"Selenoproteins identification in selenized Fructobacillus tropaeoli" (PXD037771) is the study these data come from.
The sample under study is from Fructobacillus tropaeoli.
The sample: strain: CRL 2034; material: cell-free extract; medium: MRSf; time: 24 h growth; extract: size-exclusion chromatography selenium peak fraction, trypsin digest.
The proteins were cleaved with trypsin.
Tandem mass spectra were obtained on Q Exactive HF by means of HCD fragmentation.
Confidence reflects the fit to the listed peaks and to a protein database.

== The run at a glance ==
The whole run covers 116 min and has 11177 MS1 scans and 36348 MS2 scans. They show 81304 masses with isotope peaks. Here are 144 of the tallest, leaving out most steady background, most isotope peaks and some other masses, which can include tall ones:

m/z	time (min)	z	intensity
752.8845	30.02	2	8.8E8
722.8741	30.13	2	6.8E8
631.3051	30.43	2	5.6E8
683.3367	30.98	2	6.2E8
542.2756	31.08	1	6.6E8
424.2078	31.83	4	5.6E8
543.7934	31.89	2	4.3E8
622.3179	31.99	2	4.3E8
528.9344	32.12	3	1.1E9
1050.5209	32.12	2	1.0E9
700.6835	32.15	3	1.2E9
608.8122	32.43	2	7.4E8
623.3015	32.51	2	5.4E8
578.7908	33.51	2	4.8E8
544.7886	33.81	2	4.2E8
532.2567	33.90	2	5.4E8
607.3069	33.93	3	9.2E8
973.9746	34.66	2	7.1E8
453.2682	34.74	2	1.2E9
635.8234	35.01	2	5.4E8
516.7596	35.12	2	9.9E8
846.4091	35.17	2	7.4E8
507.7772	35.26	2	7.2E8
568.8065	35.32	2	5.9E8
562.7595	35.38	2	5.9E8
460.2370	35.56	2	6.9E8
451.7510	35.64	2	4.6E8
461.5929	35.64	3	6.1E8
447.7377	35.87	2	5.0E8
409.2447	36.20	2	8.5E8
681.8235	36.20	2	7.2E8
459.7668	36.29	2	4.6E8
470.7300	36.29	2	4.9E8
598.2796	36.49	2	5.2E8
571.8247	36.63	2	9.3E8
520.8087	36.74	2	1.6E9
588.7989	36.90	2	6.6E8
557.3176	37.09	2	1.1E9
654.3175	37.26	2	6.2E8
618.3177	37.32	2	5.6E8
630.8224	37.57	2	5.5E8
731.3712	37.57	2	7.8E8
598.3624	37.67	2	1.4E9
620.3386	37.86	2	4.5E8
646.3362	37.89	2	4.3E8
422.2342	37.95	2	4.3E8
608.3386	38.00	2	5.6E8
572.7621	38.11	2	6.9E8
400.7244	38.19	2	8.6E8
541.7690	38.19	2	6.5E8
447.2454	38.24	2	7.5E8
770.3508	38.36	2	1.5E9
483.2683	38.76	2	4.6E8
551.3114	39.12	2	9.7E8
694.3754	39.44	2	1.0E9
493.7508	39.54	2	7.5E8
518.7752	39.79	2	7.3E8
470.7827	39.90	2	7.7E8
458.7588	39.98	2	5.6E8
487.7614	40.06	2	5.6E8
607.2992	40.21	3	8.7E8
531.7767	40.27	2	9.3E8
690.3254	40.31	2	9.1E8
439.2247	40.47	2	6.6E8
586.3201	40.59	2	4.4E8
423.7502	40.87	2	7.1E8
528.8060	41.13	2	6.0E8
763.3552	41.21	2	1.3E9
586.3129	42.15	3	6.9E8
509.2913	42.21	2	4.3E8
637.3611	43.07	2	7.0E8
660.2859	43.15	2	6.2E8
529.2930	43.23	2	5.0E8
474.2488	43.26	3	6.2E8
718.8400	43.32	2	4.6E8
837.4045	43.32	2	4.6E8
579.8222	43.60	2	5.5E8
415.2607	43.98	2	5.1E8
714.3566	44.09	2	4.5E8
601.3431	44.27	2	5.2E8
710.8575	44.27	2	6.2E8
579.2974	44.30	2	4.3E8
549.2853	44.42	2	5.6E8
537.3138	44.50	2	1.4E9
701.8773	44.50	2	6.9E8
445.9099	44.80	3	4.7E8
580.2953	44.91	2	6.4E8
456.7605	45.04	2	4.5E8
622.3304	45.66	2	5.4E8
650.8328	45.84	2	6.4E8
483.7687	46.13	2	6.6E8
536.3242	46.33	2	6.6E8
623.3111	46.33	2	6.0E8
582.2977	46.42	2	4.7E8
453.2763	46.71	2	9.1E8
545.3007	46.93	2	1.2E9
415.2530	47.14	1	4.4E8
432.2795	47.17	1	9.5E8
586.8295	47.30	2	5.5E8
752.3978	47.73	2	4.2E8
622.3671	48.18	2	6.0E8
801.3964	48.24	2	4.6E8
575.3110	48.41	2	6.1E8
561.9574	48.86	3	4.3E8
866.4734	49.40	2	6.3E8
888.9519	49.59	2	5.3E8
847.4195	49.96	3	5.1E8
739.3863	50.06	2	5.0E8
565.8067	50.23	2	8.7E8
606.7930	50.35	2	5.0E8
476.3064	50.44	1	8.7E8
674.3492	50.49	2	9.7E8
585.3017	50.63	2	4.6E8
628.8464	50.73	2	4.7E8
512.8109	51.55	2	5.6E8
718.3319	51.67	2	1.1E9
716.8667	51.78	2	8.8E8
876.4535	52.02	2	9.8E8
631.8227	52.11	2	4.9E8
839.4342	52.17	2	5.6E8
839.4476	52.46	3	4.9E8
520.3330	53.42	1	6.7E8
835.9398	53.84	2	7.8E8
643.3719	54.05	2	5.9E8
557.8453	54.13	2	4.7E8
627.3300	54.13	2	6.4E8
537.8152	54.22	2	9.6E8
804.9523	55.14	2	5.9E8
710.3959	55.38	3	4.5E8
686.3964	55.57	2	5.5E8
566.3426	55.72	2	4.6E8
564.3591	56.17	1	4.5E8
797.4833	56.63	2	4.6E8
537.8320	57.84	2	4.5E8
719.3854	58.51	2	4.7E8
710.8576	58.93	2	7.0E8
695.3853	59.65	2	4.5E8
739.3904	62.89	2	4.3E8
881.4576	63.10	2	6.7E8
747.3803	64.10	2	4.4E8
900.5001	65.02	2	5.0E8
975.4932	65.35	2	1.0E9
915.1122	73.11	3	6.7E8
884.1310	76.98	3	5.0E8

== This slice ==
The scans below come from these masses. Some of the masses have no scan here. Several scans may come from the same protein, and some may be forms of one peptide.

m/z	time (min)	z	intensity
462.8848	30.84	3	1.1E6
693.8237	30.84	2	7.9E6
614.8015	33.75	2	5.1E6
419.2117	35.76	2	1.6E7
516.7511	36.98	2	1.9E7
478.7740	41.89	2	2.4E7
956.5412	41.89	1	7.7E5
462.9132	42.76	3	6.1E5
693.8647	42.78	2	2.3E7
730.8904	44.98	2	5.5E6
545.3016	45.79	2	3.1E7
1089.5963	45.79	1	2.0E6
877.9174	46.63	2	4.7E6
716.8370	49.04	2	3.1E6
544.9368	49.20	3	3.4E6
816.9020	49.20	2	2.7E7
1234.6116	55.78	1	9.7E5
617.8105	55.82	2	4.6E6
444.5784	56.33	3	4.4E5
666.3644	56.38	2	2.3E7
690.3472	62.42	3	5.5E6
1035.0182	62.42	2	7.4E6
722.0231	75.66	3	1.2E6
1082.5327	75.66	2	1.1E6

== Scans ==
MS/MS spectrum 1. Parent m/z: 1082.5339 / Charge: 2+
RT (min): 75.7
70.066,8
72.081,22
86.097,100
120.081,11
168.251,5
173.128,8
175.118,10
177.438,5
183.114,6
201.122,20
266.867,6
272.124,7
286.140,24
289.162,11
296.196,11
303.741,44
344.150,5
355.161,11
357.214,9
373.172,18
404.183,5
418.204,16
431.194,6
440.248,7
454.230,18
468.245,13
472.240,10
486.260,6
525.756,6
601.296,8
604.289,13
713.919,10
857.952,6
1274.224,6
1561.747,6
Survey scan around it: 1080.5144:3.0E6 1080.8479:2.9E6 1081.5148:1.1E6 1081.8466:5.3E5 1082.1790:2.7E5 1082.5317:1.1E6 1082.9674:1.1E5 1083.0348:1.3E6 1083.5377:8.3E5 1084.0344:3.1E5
Likeliest peptide: LSLGDVFSLEELQEWENR
Assignment confidence: high
Peak identities:
m/z 72.081: immonium V
m/z 86.097: immonium L/I
m/z 120.081: immonium F
m/z 173.128: a2
m/z 175.118: y1
m/z 183.114: b2-H2O
m/z 201.122: b2
m/z 272.124: internal GDV
m/z 286.140: internal LGD
m/z 289.162: y2
m/z 296.196: b3-H2O
m/z 373.172: internal SLGD
m/z 418.204: y3
m/z 468.245: b5-H2O
m/z 486.260: b5
m/z 604.289: y4
m/z 1561.747: y12-H2O

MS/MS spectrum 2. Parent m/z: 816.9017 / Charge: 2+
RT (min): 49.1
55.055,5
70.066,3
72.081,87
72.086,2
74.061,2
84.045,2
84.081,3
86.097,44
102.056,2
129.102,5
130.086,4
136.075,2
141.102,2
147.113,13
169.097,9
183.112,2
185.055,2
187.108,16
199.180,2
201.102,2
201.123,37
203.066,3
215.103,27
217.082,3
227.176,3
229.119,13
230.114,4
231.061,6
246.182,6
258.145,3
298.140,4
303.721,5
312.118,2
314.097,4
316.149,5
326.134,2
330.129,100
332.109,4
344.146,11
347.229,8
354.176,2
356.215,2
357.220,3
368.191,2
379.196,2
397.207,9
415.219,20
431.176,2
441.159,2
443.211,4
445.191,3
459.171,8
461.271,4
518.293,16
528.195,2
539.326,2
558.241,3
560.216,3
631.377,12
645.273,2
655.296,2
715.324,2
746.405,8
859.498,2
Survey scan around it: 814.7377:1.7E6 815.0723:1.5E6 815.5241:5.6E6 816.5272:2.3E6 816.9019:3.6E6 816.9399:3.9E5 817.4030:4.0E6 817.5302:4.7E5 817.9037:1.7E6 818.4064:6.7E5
Likeliest peptide: VDDIDSEIDLGNTVK
Assignment confidence: very high
Peak identities:
m/z 72.081: immonium V
m/z 74.061: immonium T
m/z 84.045: immonium E-H2O
m/z 84.081: immonium K-NH3
m/z 86.097: immonium L/I
m/z 102.056: immonium E
m/z 129.102: y1-H2O
m/z 130.086: y1-NH3
m/z 147.113: y1
m/z 183.112: internal TV-H2O
m/z 185.055: internal DS-H2O
m/z 187.108: a2
m/z 201.123: internal TV
m/z 203.066: internal DS
m/z 215.103: b2
m/z 217.082: internal SE
m/z 229.119: internal DI
m/z 231.061: internal DD
m/z 246.182: y2
m/z 298.140: internal IDS-H2O
m/z 312.118: b3-H2O
m/z 314.097: internal DSE-H2O
m/z 316.149: internal IDS
m/z 330.129: b3
m/z 332.109: internal DSE
m/z 344.146: internal DDI
m/z 347.229: y3
m/z 415.219: a4
m/z 431.176: internal DIDS
m/z 443.211: b4
m/z 445.191: internal IDSE
m/z 459.171: internal DDID
m/z 461.271: y4
m/z 518.293: y5
m/z 558.241: b5
m/z 631.377: y6
m/z 645.273: b6
m/z 746.405: y7

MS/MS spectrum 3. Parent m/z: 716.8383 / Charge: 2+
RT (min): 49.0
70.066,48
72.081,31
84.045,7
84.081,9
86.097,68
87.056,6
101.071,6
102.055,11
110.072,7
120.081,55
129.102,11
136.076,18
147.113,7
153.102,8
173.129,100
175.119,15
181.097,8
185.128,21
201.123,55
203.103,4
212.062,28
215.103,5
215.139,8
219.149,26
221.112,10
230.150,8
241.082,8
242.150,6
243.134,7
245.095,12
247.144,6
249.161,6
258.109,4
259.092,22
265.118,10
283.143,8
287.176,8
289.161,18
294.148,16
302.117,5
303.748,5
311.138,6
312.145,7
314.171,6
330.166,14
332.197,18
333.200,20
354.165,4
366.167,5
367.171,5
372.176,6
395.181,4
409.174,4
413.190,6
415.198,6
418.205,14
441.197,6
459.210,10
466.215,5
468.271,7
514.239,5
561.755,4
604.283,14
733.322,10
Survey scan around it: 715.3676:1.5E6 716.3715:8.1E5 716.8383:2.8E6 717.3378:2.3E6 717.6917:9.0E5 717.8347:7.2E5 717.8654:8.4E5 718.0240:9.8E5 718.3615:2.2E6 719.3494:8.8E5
Against scan 1, the neutral mass is about 731.39 Da lighter. Recurring here: that scan's y1, y2, y3 and y4.
Likeliest peptide: SLEELQEWENR
Assignment confidence: very high
Peak identities:
m/z 84.045: immonium E-H2O
m/z 86.097: immonium L/I
m/z 87.056: immonium N
m/z 101.071: immonium Q
m/z 102.055: immonium E
m/z 173.129: a2
m/z 175.119: y1
m/z 201.123: b2
m/z 289.161: y2
m/z 330.166: b3
m/z 354.165: internal LEE-H2O
m/z 367.171: y5++
m/z 372.176: internal LEE
m/z 418.205: y3
m/z 441.197: b4-H2O
m/z 459.210: b4
m/z 604.283: y4
m/z 733.322: y5

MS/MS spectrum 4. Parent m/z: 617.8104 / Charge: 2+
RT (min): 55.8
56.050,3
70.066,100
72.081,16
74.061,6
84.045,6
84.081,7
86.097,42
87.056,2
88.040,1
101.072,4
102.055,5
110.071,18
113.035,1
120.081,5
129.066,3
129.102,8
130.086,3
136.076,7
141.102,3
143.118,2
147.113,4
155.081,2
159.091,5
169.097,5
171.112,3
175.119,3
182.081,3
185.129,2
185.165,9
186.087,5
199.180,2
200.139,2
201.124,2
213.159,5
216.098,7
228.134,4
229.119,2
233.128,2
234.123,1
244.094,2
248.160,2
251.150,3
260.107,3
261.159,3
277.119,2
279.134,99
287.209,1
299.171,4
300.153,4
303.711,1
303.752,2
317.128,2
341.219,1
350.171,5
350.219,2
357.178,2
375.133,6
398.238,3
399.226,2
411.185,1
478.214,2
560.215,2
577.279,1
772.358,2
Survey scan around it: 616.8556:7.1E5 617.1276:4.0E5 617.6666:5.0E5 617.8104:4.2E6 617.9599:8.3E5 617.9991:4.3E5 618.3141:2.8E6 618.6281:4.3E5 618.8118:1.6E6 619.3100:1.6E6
Likeliest peptide: VIGQMQDIAPY
Assignment confidence: very high
Peak identities:
m/z 70.066: immonium P
m/z 72.081: immonium V
m/z 84.045: immonium Q-NH3
m/z 86.097: immonium L/I
m/z 88.040: immonium D
m/z 101.072: immonium Q
m/z 136.076: immonium Y
m/z 141.102: internal AP-CO
m/z 143.118: internal IG-CO
m/z 169.097: internal AP
m/z 171.112: internal IG
m/z 182.081: y1
m/z 185.129: internal IA
m/z 185.165: a2
m/z 186.087: internal GQ
m/z 201.124: internal DI-CO
m/z 213.159: b2
m/z 216.098: internal QD-CO
m/z 229.119: internal DI
m/z 244.094: internal QD
m/z 260.107: internal QM
m/z 279.134: y2
m/z 299.171: internal IGQ
m/z 300.153: internal DIA
m/z 317.128: internal GQM
m/z 350.171: y3
m/z 357.178: internal QDI
m/z 375.133: internal MQD
m/z 398.238: b4
m/z 772.358: b7

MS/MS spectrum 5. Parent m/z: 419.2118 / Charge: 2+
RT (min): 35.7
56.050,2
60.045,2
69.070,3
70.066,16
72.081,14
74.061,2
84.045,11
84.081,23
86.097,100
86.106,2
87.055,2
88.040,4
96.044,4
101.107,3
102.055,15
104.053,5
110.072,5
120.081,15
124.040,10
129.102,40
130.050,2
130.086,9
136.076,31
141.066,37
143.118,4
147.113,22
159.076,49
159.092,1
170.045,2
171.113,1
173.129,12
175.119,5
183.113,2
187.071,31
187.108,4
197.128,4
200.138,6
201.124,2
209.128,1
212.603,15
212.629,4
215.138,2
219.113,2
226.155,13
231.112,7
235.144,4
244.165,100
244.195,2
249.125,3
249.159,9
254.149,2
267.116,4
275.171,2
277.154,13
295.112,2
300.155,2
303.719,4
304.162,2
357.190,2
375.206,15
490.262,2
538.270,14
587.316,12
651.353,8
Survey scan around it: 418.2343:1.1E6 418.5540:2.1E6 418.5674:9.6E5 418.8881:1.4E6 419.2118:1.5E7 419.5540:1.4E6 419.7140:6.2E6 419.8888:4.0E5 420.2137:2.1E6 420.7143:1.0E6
Likeliest peptide: GEIYMPK
Assignment confidence: very high
Peak identities:
m/z 70.066: immonium P
m/z 84.045: immonium E-H2O
m/z 84.081: immonium K-NH3
m/z 86.097: immonium L/I
m/z 101.107: immonium K
m/z 102.055: immonium E
m/z 104.053: immonium M
m/z 129.102: y1-H2O
m/z 130.086: y1-NH3
m/z 136.076: immonium Y
m/z 147.113: y1
m/z 159.076: a2
m/z 187.071: b2
m/z 226.155: y2-H2O
m/z 244.165: y2
m/z 249.159: internal IY-CO
m/z 267.116: internal YM-CO
m/z 277.154: internal IY
m/z 295.112: internal YM
m/z 300.155: b3
m/z 375.206: y3
m/z 538.270: y4
m/z 651.353: y5

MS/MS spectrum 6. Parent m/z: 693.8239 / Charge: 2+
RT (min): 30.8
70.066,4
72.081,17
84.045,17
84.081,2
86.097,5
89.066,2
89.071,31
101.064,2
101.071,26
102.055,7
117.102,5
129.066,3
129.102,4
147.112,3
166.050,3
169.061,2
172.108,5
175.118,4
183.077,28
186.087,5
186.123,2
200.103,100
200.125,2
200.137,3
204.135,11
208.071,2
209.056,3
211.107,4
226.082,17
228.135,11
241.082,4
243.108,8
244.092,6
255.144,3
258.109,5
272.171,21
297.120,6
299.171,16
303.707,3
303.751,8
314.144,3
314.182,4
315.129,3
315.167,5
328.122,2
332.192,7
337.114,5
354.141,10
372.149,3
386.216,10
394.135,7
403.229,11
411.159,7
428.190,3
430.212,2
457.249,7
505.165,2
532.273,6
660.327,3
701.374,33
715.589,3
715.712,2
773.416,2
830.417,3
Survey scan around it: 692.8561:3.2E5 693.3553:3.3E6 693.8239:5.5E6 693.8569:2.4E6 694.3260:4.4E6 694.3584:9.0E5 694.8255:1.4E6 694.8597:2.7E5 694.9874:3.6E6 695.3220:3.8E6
Likeliest peptide: ENQGQEPFANPR
Assignment confidence: very high
Peak identities:
m/z 70.066: immonium P
m/z 84.045: immonium E-H2O
m/z 101.071: immonium Q
m/z 102.055: a1
m/z 175.118: y1
m/z 226.082: b2-H2O
m/z 244.092: b2
m/z 255.144: y2-NH3
m/z 272.171: y2
m/z 297.120: internal GQE-H2O
m/z 314.144: internal QGQ
m/z 315.129: internal GQE
m/z 354.141: b3-H2O
m/z 372.149: b3
m/z 386.216: y3
m/z 411.159: b4-H2O
m/z 428.190: internal NQGQ
m/z 457.249: y4
m/z 701.374: y6
m/z 830.417: y7

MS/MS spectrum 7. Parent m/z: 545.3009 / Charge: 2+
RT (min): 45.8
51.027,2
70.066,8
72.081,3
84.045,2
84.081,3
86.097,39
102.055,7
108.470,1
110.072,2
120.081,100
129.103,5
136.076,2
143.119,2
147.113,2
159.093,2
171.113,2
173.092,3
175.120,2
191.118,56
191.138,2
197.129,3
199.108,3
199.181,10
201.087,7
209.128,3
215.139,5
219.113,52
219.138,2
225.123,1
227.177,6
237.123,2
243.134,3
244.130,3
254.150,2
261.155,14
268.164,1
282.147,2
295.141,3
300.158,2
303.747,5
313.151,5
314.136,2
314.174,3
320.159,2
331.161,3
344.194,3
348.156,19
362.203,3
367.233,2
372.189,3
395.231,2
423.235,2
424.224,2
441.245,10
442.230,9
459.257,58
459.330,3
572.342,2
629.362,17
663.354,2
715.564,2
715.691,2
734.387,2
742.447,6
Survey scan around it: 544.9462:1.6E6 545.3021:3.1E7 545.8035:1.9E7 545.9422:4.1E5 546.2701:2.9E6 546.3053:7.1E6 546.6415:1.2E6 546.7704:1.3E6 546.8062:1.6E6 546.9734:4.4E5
Likeliest peptide: FAELGLPTNK
Assignment confidence: very high
Peak identities:
m/z 70.066: immonium P
m/z 84.045: immonium E-H2O
m/z 84.081: immonium K-NH3
m/z 86.097: immonium L/I
m/z 102.055: immonium E
m/z 120.081: immonium F
m/z 129.103: y1-H2O
m/z 143.119: internal LG-CO
m/z 147.113: y1
m/z 171.113: internal LG
m/z 173.092: internal AE-CO
m/z 191.118: a2
m/z 199.108: internal PT
m/z 201.087: internal AE
m/z 215.139: internal EL-CO
m/z 219.113: b2
m/z 225.123: internal EL-H2O
m/z 243.134: internal EL
m/z 244.130: y2-NH3
m/z 261.155: y2
m/z 268.164: internal GLP
m/z 282.147: internal ELG-H2O
m/z 295.141: internal PTN-H2O
m/z 300.158: internal ELG
m/z 313.151: internal PTN
m/z 314.174: internal AEL
m/z 320.159: a3
m/z 344.194: y3-H2O
m/z 348.156: b3
m/z 362.203: y3
m/z 441.245: y4-H2O
m/z 442.230: y4-NH3
m/z 459.257: y4
m/z 572.342: y5
m/z 629.362: y6
m/z 742.447: y7

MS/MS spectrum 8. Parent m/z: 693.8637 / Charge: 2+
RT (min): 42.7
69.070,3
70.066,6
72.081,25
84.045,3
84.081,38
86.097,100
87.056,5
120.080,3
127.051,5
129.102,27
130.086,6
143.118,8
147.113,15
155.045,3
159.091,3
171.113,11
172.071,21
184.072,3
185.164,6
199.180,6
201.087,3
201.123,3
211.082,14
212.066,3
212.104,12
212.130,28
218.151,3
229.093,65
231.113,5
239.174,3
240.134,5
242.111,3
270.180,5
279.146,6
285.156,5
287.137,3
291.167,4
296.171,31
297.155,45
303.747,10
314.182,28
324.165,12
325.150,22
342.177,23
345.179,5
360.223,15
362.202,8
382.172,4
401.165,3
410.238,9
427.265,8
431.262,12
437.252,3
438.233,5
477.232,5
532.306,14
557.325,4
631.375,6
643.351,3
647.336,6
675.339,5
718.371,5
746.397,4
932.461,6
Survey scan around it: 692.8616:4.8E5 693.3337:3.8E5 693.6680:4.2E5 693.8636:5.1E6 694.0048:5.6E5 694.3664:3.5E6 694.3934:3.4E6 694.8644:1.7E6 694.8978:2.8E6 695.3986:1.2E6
Likeliest peptide: GNGLIGEDVTANVK
Assignment confidence: very high
Peak identities:
m/z 72.081: immonium V
m/z 84.045: immonium E-H2O
m/z 84.081: immonium K-NH3
m/z 86.097: immonium L/I
m/z 87.056: immonium N
m/z 129.102: y1-H2O
m/z 130.086: y1-NH3
m/z 143.118: internal GL-CO
m/z 147.113: y1
m/z 155.045: b2-NH3
m/z 171.113: internal GL
m/z 172.071: b2
m/z 201.123: internal VT
m/z 211.082: b3-H2O
m/z 212.066: b3-NH3
m/z 229.093: b3
m/z 285.156: internal NGL
m/z 314.182: a4
m/z 324.165: b4-H2O
m/z 325.150: b4-NH3
m/z 342.177: b4
m/z 360.223: y3
m/z 401.165: internal GEDV
m/z 431.262: y4
m/z 437.252: b5-H2O
m/z 438.233: y8++
m/z 532.306: y5
m/z 631.375: y6
m/z 746.397: y7
m/z 932.461: y9
Likely interfering peptide: KTDLVIAGIDAGSK (2+, m/z 694.40): y3 291.167, b3 345.179, y4 362.202, y5 477.232, b5 557.325, y7 647.336, y8 718.371

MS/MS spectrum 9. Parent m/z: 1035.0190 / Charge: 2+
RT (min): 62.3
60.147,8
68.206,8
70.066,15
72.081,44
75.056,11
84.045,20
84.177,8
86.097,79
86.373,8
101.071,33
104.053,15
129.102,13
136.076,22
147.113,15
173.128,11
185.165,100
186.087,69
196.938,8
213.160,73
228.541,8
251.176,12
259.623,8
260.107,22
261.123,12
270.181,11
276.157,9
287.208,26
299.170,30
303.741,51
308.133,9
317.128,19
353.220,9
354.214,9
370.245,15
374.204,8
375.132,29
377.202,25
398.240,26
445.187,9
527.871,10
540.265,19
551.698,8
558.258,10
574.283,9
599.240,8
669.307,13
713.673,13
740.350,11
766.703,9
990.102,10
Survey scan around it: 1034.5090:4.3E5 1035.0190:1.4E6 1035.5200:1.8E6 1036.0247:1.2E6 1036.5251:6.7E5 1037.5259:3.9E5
Likeliest peptide: VIGQMQDIAPYIAEYTEK
Assignment confidence: very high
Peak identities:
m/z 70.066: immonium P
m/z 72.081: immonium V
m/z 84.045: immonium E-H2O
m/z 86.097: immonium L/I
m/z 101.071: immonium Q
m/z 104.053: immonium M
m/z 129.102: y1-H2O
m/z 136.076: immonium Y
m/z 147.113: y1
m/z 185.165: a2
m/z 186.087: internal GQ
m/z 213.160: b2
m/z 260.107: internal QM
m/z 261.123: internal PY
m/z 270.181: b3
m/z 276.157: y2
m/z 299.170: internal IGQ
m/z 317.128: internal GQM
m/z 370.245: a4
m/z 374.204: internal PYI
m/z 375.132: internal MQD
m/z 377.202: y3
m/z 398.240: b4
m/z 445.187: internal GQMQ
m/z 540.265: y4
m/z 574.283: internal PYIAE
m/z 669.307: y5
m/z 740.350: y6

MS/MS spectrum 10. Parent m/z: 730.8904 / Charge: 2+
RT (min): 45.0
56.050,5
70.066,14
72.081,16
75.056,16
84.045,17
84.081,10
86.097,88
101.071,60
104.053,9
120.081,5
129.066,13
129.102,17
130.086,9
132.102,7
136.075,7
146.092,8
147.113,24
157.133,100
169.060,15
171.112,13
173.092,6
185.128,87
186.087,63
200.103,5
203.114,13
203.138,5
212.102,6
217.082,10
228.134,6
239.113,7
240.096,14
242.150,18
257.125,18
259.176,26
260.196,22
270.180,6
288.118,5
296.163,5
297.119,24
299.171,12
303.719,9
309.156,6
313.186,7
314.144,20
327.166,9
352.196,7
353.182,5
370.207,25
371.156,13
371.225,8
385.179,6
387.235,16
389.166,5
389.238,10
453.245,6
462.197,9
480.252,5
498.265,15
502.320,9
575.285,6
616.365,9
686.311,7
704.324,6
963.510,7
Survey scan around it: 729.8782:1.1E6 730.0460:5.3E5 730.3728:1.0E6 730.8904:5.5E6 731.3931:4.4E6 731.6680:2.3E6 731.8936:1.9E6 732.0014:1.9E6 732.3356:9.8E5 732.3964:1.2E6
Likeliest peptide: ALGQQPSYNLELK
Assignment confidence: very high
Peak identities:
m/z 70.066: immonium P
m/z 84.045: immonium E-H2O
m/z 84.081: immonium K-NH3
m/z 86.097: immonium L/I
m/z 101.071: immonium Q
m/z 129.102: y1-H2O
m/z 130.086: y1-NH3
m/z 136.075: immonium Y
m/z 147.113: y1
m/z 157.133: a2
m/z 171.112: internal LG
m/z 185.128: b2
m/z 186.087: internal GQ
m/z 228.134: internal NL
m/z 242.150: b3
m/z 257.125: internal QQ
m/z 260.196: y2
m/z 299.171: internal LGQ
m/z 314.144: internal GQQ
m/z 352.196: b4-H2O
m/z 353.182: b4-NH3
m/z 370.207: b4
m/z 371.225: y3-H2O
m/z 389.238: y3
m/z 462.197: internal PSYN
m/z 480.252: b5-H2O
m/z 498.265: b5
m/z 502.320: y4
m/z 616.365: y5
m/z 704.324: internal PSYNLE
m/z 963.510: y8

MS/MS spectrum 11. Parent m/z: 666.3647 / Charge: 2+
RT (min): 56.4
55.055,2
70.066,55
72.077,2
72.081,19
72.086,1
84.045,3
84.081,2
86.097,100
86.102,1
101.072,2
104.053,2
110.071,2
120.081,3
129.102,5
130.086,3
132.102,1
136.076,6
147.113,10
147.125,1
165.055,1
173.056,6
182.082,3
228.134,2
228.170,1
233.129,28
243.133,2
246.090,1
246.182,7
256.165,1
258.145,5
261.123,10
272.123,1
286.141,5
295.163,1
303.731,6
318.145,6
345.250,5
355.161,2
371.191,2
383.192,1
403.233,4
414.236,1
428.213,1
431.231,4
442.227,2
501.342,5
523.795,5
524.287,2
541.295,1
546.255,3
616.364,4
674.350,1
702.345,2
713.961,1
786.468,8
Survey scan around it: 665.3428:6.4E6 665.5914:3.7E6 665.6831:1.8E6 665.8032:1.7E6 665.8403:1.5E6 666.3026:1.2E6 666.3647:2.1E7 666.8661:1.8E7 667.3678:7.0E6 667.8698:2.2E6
Likeliest peptide: DGLPYGIDGVVVK
Assignment confidence: very high
Peak identities:
m/z 70.066: immonium P
m/z 72.081: immonium V
m/z 84.081: immonium K-NH3
m/z 86.097: immonium L/I
m/z 129.102: y1-H2O
m/z 130.086: y1-NH3
m/z 136.076: immonium Y
m/z 147.113: y1
m/z 173.056: b2
m/z 228.170: y2-H2O
m/z 233.129: internal PY-CO
m/z 246.182: y2
m/z 256.165: internal GVV
m/z 258.145: a3
m/z 261.123: internal PY
m/z 272.123: internal DGV
m/z 286.141: b3
m/z 318.145: internal PYG
m/z 345.250: y3
m/z 371.191: internal DGVV
m/z 383.192: b4
m/z 431.231: internal GLPY
m/z 501.342: y5
m/z 523.795: y10++
m/z 546.255: b5
m/z 616.364: y6
m/z 786.468: y8

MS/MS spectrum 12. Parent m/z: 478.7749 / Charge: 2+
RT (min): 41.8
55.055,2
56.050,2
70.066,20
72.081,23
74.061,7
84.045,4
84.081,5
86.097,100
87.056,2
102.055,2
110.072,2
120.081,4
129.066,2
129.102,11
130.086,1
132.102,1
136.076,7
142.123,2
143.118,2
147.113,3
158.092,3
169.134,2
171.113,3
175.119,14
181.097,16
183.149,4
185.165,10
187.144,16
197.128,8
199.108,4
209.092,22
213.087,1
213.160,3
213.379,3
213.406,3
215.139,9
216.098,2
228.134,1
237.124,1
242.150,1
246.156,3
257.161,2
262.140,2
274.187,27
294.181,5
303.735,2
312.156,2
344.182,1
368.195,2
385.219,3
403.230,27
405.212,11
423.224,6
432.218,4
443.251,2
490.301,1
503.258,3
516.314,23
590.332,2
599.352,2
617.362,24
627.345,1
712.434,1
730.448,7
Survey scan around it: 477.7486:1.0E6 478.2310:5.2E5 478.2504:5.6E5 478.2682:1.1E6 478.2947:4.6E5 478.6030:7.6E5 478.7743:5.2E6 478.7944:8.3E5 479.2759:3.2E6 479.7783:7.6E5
Likeliest peptide: EPLTIEVR
Assignment confidence: very high
Peak identities:
m/z 70.066: immonium P
m/z 72.081: immonium V
m/z 74.061: immonium T
m/z 84.045: immonium E-H2O
m/z 86.097: immonium L/I
m/z 102.055: a1
m/z 158.092: y1-NH3
m/z 175.119: y1
m/z 187.144: internal LT-CO
m/z 197.128: internal LT-H2O
m/z 199.108: a2
m/z 209.092: b2-H2O
m/z 215.139: internal LT
m/z 257.161: y2-NH3
m/z 274.187: y2
m/z 344.182: internal TIE
m/z 385.219: y3-H2O
m/z 403.230: y3
m/z 423.224: b4-H2O
m/z 443.251: internal TIEV
m/z 516.314: y4
m/z 599.352: y5-H2O
m/z 617.362: y5
m/z 712.434: y6-H2O
m/z 730.448: y6

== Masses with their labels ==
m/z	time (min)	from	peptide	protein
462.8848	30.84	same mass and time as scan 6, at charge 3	ENQGQEPFANPR	ligA
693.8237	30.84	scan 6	ENQGQEPFANPR	ligA
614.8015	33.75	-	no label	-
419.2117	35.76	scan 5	GEIYMPK	ligA
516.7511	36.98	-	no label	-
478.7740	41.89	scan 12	EPLTIEVR	ligA
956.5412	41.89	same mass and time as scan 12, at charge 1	EPLTIEVR	ligA
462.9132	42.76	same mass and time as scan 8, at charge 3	GNGLIGEDVTANVK	ligA
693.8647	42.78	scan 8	GNGLIGEDVTANVK	ligA
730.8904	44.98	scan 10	ALGQQPSYNLELK	ligA
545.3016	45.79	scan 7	FAELGLPTNK	ligA
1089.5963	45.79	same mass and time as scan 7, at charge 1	FAELGLPTNK	ligA
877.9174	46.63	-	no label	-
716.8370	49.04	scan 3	SLEELQEWENR	ligA
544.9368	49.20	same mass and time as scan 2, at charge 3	VDDIDSEIDLGNTVK	ligA
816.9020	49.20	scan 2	VDDIDSEIDLGNTVK	ligA
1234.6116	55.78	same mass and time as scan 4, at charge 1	VIGQMQDIAPY	ligA
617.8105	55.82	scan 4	VIGQMQDIAPY	ligA
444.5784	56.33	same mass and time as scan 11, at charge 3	DGLPYGIDGVVVK	ligA
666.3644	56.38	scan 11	DGLPYGIDGVVVK	ligA
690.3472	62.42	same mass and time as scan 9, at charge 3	VIGQMQDIAPYIAEYTEK	ligA
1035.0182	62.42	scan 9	VIGQMQDIAPYIAEYTEK	ligA
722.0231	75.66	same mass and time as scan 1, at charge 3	LSLGDVFSLEELQEWENR	ligA
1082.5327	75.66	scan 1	LSLGDVFSLEELQEWENR	ligA

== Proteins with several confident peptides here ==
- Scans 1, 2, 3, 4, 5, 6, 7, 8, 9, 10, 11 and 12: 12 peptides of DNA ligase (ligA, A0A3F3HF33). These scans cover residues 92-109, 113-125, 147-160, 171-185, 196-207, 252-261, 265-282 and 284-311 of its 679 residues.